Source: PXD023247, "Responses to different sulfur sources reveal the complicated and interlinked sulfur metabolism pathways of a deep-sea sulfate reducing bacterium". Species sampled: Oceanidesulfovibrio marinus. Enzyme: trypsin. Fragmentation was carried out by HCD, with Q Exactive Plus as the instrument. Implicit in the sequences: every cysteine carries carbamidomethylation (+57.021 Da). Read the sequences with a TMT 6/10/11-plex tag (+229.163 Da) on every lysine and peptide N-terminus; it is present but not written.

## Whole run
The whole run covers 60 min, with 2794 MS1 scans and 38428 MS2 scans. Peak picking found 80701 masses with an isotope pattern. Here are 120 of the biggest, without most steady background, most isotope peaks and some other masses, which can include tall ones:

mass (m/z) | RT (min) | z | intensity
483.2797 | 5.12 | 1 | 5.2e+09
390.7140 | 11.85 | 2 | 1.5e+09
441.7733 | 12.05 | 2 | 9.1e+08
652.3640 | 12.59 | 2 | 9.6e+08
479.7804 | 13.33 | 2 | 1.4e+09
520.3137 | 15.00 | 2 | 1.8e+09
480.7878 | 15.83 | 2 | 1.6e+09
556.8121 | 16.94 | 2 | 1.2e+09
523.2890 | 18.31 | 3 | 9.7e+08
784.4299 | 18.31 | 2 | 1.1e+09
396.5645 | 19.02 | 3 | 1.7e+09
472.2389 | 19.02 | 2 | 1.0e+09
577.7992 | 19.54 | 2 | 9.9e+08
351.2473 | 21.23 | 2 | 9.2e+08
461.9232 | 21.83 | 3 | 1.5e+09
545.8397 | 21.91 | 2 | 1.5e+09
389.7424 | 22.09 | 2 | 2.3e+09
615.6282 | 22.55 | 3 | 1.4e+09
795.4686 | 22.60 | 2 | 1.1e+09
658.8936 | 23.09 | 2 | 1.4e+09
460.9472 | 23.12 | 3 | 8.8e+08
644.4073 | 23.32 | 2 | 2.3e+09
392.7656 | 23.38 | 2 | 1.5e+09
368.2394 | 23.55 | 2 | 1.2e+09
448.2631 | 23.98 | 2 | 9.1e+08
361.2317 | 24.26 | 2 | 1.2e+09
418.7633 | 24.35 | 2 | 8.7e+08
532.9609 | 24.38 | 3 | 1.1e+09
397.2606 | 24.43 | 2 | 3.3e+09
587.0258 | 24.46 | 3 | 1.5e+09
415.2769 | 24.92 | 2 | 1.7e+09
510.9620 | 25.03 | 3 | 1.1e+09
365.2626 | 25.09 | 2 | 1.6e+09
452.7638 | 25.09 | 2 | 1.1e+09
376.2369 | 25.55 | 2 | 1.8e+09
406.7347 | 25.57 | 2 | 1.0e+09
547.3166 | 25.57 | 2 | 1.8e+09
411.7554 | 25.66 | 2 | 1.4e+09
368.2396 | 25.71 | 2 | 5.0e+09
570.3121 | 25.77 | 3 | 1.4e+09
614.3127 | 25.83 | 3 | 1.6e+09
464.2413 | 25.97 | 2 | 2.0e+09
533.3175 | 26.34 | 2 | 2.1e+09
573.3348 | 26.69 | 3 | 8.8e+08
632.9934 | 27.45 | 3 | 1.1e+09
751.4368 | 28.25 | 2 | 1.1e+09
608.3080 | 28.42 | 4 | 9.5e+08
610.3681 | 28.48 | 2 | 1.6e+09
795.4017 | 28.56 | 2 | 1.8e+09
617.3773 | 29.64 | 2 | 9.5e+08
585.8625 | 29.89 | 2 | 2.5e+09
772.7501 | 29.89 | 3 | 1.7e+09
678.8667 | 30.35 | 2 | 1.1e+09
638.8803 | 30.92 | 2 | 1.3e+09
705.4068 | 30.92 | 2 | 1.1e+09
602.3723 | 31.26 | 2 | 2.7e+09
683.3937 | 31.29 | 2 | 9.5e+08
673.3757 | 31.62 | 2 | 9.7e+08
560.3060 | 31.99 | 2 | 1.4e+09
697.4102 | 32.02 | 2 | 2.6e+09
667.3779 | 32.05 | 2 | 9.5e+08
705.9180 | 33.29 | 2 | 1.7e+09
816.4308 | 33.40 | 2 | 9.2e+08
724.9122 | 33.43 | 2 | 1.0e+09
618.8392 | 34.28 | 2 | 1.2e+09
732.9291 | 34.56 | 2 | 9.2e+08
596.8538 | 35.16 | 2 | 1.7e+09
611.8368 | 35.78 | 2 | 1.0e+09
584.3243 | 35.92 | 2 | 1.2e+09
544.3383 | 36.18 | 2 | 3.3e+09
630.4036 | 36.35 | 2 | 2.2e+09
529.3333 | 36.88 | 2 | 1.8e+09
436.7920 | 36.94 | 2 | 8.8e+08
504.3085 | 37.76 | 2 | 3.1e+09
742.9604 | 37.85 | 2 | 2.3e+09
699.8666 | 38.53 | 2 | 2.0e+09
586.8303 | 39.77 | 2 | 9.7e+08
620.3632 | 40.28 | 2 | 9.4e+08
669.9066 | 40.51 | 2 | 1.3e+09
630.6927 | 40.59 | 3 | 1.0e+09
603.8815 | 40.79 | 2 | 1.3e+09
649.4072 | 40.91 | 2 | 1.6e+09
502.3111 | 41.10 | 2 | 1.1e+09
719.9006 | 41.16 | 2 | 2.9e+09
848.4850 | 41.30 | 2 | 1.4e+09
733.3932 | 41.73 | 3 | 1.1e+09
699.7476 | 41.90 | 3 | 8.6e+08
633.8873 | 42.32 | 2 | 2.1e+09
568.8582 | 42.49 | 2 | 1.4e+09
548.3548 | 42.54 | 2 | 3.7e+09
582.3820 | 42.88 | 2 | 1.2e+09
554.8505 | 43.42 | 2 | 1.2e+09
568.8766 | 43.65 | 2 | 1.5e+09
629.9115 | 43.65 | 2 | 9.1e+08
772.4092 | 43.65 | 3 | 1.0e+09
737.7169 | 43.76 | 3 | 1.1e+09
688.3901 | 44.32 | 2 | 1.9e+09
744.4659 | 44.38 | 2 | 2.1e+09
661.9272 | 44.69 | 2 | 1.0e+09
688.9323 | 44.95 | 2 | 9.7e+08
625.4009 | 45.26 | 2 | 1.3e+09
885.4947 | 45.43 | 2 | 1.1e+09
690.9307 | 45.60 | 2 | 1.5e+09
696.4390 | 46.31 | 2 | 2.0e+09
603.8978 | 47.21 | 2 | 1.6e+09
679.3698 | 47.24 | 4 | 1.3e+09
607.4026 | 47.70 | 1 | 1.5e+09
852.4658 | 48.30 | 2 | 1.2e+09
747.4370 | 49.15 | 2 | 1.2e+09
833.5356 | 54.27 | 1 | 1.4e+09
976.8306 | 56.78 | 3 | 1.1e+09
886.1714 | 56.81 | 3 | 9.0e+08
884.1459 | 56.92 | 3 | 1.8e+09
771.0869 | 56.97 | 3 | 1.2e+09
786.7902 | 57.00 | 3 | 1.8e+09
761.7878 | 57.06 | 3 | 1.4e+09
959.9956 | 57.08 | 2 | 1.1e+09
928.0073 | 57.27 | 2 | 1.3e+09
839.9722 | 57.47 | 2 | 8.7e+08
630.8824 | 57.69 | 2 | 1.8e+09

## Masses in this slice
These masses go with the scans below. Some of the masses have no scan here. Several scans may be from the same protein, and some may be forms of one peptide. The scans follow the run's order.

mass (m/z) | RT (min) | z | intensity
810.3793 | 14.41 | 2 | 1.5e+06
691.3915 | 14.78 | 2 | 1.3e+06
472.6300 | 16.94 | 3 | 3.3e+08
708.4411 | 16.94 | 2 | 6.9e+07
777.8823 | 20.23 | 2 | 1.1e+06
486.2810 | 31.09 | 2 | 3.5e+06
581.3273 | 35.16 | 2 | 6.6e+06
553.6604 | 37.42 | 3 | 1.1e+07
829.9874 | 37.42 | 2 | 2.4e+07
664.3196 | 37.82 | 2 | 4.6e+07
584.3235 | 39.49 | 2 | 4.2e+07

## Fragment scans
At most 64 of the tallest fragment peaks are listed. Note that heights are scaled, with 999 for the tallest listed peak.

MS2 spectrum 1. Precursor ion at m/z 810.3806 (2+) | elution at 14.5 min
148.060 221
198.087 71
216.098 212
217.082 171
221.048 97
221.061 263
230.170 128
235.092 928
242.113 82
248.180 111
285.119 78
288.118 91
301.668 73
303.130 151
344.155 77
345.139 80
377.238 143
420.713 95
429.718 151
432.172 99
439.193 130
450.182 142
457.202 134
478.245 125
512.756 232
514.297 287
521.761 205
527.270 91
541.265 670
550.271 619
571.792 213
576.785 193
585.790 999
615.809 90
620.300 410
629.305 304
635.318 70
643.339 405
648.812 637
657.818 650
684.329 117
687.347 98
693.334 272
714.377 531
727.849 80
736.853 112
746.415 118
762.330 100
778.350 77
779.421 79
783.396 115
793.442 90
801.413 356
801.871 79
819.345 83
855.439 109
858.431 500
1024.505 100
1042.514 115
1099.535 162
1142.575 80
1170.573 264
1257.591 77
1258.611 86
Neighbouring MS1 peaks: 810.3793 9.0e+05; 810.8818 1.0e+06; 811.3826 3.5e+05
Labelled peaks: y(1) +E at 148.060, y(2) +S at 235.092, y(5) +SGA at 450.182, y(9) at 762.330, y(10) +G at 819.345, b(1) +F at 377.238, b(2) +H at 514.297, b(3) +E at 643.339, b(4) +A at 714.377, b(5) +S at 801.413, b(6) +G at 858.431, b(7)^2 +P at 478.245, b(8) +S at 1042.514, b(8)^2 at 521.761, b(9) +G at 1099.535, b(9)^2 at 550.271, b(10) +A at 1170.573, b(10)^2 at 585.790, b(11)^2 +S at 629.305, b(12)^2 +G at 657.818, b(13)^2 +A at 693.334, b(14)^2 +S at 736.853, y(2)-18 at 217.082, y(3)-18 at 288.118, y(4)-18 at 345.139, y(5)-18 at 432.172, b(5)-18 at 783.396, b(8)-18 at 1024.505, b(8)-18^2 at 512.756, b(9)-18^2 at 541.265, b(10)-18^2 at 576.785, b(11)-18^2 at 620.300, b(12)-18^2 at 648.812, b(13)-18^2 at 684.329, b(14)-18^2 at 727.849, a(10) at 1142.575, precursor-17^2 at 801.871, int ASG-18 at 198.087, int ASG at 216.098, int SGP at 242.113, int SGAS at 303.130, int PSGASG at 457.202, intact tag at 230.170
Assignment: FHEASGPSGASGASE, 99%

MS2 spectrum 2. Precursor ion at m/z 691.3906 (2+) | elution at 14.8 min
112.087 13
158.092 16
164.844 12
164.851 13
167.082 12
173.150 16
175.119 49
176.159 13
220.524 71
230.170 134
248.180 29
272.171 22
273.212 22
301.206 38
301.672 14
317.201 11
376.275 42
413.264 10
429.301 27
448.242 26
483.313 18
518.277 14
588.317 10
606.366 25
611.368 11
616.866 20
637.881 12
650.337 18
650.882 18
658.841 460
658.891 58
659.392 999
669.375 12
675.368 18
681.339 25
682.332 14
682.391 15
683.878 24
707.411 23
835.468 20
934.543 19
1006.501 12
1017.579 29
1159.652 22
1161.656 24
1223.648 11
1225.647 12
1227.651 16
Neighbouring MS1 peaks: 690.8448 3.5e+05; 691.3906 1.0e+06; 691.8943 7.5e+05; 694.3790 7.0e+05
Labelled peaks: y(1) +K at 376.275, y(3) +TE at 606.366, y(4) +T at 707.411, y(5) +Q at 835.468, y(6) +V at 934.543, b(1) +A at 301.206, b(2) +M[+15.9949] at 448.242, b(4) +VQ at 675.368, b(7) +TTE at 1006.501, y(7)-64 at 1017.579, b(3)-64 at 483.313, b(4)-64 at 611.368, a(1) at 273.212, precursor-64^2 at 659.392, precursor-18^2 at 682.391, intact tag at 230.170
Assignment: AM[+15.9949]VQTTEK, 90%

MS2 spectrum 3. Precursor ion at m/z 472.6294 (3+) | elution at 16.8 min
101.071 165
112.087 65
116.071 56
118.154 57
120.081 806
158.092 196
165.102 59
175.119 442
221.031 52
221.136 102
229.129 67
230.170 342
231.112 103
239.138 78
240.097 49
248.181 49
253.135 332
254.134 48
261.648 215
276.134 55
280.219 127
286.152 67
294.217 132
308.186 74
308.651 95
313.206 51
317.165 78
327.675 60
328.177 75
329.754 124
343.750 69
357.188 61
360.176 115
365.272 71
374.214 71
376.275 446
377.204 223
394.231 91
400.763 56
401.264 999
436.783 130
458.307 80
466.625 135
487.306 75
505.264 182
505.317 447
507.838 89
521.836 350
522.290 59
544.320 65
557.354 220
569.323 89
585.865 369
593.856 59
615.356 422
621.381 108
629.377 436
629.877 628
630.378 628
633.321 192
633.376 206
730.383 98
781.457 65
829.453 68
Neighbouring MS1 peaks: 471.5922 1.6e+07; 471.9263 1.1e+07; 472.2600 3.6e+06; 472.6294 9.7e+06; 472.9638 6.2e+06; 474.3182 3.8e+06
Labelled peaks: y(1) +R at 175.119, y(4) +AGA at 374.214, y(6) +AV at 544.320, y(7) +A at 615.356, y(8) +D at 730.383, y(9) +V at 829.453, b(1)^2 +K at 294.217, b(2)^2 +V at 343.750, b(3)^2 +D at 401.264, b(4)^2 +A at 436.783, b(6)^2 +AV at 521.836, b(7)^2 +A at 557.354, b(8)^2 +G at 585.865, b(9)^2 +A at 621.381, y(1)-17 at 158.092, y(2)-17 at 229.129, y(3)-17 at 286.152, y(4)-17 at 357.188, precursor-18^3 at 466.625, imm(R-17) at 112.087, intact tag at 230.170
Assignment: KVDAAVAGAR, 99%

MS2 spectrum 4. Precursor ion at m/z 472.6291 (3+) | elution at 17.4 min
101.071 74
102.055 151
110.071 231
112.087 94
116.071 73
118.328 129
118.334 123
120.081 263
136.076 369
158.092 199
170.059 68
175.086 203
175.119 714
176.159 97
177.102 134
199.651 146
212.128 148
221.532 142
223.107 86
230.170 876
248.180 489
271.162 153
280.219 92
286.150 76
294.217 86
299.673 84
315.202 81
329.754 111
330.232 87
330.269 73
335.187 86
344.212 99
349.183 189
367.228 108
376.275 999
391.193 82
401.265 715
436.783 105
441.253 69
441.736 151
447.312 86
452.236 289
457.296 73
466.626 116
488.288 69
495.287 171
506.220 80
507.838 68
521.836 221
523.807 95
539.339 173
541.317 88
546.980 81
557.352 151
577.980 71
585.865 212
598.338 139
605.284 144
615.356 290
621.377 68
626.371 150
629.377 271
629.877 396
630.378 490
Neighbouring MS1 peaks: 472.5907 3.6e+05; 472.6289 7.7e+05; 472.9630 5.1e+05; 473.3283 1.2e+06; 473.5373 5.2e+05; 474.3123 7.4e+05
Same precursor as scan 3. Recurring here: that scan's b(3)^2, b(4)^2, b(6)^2, b(7)^2, b(8)^2, b(9)^2, y(1) and y(7).
Labelled peaks: y(1) +R at 175.119, y(7) at 615.356, b(1)^2 +K at 294.217, b(3)^2 +VD at 401.265, b(4)^2 +A at 436.783, b(6)^2 +AV at 521.836, b(7)^2 +A at 557.352, b(8)^2 +G at 585.865, b(9)^2 +A at 621.377, y(1)-17 at 158.092, y(3)-17 at 286.150, precursor-18^3 at 466.626, imm(R-17) at 112.087, intact tag at 230.170
Assignment: KVDAAVAGAR, 99%

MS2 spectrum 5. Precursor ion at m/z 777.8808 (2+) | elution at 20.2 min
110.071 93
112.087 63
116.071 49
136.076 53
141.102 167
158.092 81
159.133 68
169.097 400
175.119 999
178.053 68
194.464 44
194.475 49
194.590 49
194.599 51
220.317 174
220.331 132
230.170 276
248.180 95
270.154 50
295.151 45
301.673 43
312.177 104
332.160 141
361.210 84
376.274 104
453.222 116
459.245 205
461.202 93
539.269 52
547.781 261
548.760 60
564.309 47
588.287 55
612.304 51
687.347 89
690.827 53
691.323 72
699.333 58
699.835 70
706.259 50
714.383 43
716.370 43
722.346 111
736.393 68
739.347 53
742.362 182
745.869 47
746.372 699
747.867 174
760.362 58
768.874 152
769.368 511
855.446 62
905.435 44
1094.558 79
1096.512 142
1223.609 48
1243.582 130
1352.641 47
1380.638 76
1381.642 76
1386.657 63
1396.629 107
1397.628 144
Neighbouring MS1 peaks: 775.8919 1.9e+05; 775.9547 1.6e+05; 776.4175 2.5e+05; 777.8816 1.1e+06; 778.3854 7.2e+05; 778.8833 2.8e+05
Labelled peaks: no assignments
Assignment: not identified

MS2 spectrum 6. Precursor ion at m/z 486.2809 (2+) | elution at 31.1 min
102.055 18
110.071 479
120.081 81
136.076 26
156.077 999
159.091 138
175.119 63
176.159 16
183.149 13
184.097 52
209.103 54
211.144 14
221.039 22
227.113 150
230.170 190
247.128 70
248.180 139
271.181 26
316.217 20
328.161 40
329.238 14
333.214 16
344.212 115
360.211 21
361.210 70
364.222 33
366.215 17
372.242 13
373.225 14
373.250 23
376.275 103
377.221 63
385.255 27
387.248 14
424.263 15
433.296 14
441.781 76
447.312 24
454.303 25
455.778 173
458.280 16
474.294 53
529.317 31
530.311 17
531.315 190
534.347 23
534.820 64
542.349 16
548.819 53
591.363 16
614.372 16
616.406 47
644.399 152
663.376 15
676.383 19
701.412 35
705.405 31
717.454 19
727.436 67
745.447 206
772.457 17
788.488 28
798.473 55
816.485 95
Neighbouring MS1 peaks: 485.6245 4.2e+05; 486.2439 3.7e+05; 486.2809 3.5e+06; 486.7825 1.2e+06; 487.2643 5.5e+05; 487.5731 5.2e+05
Labelled peaks: y(1) +H at 156.077, y(2) +A at 227.113, y(3) +T at 328.161, b(1) +M at 361.210, b(2) +L at 474.294, b(3) +G at 531.315, b(4) +I at 644.399, b(5) +T at 745.447, b(6) +A at 816.485, y(2)-18 at 209.103, b(5)-18 at 727.436, b(6)-18 at 798.473, a(1) at 333.214, a(4) at 616.406, a(5) at 717.454, a(6) at 788.488, imm(H) at 110.071, intact tag at 230.170
Assignment: MLGITAH, 99%

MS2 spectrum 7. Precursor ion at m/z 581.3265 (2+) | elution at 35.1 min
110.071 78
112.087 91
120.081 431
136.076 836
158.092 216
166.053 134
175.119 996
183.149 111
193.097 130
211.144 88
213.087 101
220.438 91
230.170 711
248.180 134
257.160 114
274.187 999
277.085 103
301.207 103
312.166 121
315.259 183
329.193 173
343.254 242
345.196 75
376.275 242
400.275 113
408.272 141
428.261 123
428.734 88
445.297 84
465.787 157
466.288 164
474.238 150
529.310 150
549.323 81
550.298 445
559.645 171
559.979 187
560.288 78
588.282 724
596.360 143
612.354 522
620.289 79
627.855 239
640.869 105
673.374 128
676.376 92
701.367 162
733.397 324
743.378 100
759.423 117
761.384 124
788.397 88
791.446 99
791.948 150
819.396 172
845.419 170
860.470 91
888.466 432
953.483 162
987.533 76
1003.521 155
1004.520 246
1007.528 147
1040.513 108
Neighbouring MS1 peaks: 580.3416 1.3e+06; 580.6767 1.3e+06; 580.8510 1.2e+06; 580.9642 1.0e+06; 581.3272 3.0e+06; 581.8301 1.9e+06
Labelled peaks: y(1) +R at 175.119, y(2) +V at 274.187, y(4) +FE at 550.298, y(7) +GPD at 819.396, b(1) +L at 343.254, b(2) +G at 400.275, b(4) +PD at 612.354, b(5) +F at 759.423, b(6) +E at 888.466, b(7) +V at 987.533, y(1)-17 at 158.092, y(2)-17 at 257.160, a(1) at 315.259, a(6) at 860.470, imm(R-17) at 112.087, imm(F) at 120.081, intact tag at 230.170
Assignment: LGPDFEVR, 85%
Likely interfering peptide: DENISGYGFTVGPR/3 at m/z 580.96, with y(3) at 329.193, y(4) at 428.261, b(2) at 474.238, y(5) at 529.310, b(3) at 588.282, y(6) at 676.376, b(4) at 701.367, y(7) at 733.397, b(5) at 788.397, b(6) at 845.419, y(9) at 953.483, y(10) at 1040.513

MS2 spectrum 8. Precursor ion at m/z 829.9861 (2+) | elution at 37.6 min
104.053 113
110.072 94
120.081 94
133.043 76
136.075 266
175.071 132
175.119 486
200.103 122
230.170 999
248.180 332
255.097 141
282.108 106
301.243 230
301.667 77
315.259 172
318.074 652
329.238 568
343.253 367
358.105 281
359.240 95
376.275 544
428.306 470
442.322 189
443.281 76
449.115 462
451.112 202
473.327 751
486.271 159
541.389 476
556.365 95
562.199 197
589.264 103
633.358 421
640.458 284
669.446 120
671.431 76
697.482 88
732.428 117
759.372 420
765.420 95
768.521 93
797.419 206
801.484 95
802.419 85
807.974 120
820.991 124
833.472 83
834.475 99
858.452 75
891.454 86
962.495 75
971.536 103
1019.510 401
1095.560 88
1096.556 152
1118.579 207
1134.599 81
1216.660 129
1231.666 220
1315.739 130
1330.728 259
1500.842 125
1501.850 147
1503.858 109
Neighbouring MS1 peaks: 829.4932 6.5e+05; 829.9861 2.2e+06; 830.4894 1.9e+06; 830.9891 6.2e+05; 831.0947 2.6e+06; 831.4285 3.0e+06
Labelled peaks: y(1) +R at 175.119, y(3) +AL at 359.240, y(9) at 891.454, y(10) +A at 962.495, y(11) +G at 1019.510, y(12) +V at 1118.579, y(13) +L at 1231.666, y(14) +V at 1330.728, b(1) +V at 329.238, b(2) +V at 428.306, b(3) +L at 541.389, b(4) +V at 640.458, b(5) +G at 697.482, b(6) +A at 768.521, a(1) at 301.243, intact tag at 230.170
Assignment: VVLVGASTGGTEALR, 99%

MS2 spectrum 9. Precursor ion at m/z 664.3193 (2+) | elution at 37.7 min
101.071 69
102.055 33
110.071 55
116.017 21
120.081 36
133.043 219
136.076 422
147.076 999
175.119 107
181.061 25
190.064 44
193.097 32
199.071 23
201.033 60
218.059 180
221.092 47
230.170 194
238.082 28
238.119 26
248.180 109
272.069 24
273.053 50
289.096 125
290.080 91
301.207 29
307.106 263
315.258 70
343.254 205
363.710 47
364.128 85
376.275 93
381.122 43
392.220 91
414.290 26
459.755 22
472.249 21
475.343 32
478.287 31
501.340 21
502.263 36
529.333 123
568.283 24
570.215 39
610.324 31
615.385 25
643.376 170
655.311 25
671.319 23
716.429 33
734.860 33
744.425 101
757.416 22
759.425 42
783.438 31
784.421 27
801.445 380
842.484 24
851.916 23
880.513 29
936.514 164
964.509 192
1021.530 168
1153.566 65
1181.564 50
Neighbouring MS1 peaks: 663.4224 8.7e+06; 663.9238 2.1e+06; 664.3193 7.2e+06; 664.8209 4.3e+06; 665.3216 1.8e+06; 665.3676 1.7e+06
Labelled peaks: y(1) +Q at 147.076, y(2) +C at 307.106, y(3) +G at 364.128, b(1) +L at 343.254, b(2) +W at 529.333, b(3) +N at 643.376, b(4) +T at 744.425, b(5) +G at 801.445, b(6) +Y at 964.509, b(7) +G at 1021.530, b(8) +C at 1181.564, y(2)-18 at 289.096, y(2)-17 at 290.080, b(5)-18 at 783.438, b(5)-17 at 784.421, a(1) at 315.258, a(2) at 501.340, a(3) at 615.385, a(4) at 716.429, a(6) at 936.514, a(8) at 1153.566, precursor-18^2 at 655.311, int GC-28 at 190.064, int GY-28 at 193.097, int GC at 218.059, int GY at 221.092, int YGC at 381.122, imm(Q) at 101.071, imm(C(cam)) at 133.043, imm(Y) at 136.076, intact tag at 230.170
Assignment: LWNTGYGCQ, 99%

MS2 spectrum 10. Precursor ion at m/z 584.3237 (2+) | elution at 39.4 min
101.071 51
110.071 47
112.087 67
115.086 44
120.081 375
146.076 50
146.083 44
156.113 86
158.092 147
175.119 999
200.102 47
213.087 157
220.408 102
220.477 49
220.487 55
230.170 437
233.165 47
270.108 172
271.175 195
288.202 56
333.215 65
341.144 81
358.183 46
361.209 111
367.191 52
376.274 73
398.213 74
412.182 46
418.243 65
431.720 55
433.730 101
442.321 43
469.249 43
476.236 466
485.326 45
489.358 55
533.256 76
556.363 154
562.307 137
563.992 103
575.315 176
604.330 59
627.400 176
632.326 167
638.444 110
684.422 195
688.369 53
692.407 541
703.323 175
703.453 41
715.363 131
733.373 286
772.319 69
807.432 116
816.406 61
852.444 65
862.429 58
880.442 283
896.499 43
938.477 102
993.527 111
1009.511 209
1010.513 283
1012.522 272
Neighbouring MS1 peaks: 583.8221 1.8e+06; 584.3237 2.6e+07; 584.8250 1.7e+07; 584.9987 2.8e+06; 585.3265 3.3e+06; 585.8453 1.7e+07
Labelled peaks: y(1) +R at 175.119, y(2) +L at 288.202, y(6) at 692.407, y(7) +D at 807.432, b(1) +M at 361.209, b(2) +D at 476.236, b(3) +G at 533.256, b(4) +V at 632.326, b(5) +T at 733.373, b(6) +F at 880.442, b(7) +L at 993.527, y(1)-17 at 158.092, y(2)-17 at 271.175, y(3)-17 at 418.243, b(5)-18 at 715.363, b(6)-18 at 862.429, a(1) at 333.215, a(4) at 604.330, a(6) at 852.444, precursor-18^2 at 575.315, imm(R-17) at 112.087, imm(F) at 120.081, intact tag at 230.170
Assignment: MDGVTFLR, 99%

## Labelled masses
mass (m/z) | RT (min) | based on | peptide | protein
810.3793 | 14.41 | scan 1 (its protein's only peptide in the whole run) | FHEASGPSGASGASE | tsaA (rests on one peptide)
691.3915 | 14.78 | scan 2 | AM[+15.9949]VQTTEK | cheB
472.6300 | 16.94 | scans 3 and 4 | KVDAAVAGAR | Acyl-CoA dehydrogenase (A0ABX6NEM8)
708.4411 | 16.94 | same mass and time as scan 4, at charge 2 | KVDAAVAGAR | Acyl-CoA dehydrogenase (A0ABX6NEM8)
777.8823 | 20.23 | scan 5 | not assigned | -
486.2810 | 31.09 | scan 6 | MLGITAH | ABC transporter permease (A0ABX6NJR3)
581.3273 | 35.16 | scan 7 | LGPDFEVR | ABC transporter permease (A0ABX6NJR3)
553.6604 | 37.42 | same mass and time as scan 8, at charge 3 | VVLVGASTGGTEALR | cheB
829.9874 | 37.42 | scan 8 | VVLVGASTGGTEALR | cheB
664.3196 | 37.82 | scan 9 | LWNTGYGCQ | Acyl-CoA dehydrogenase (A0ABX6NEM8)
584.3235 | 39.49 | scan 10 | MDGVTFLR | cheB

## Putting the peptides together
- Scans 2, 8 and 10: 3 peptides of Protein-glutamate methylesterase/protein-glutamine glutaminase (cheB, A0ABX6NEV8). These scans cover residues 65-72 and 165-187 of its 359 residues.
- Scans 3, 4 and 9: 2 peptides of Acyl-CoA dehydrogenase (E8L03_08910, A0ABX6NEM8). These scans cover residues 443-451 and 668-677 of its 700 residues.
- Scans 6 and 7: 2 peptides of ABC transporter permease (E8L03_16610, A0ABX6NJR3). These scans cover residues 57-63 and 249-256 of its 410 residues.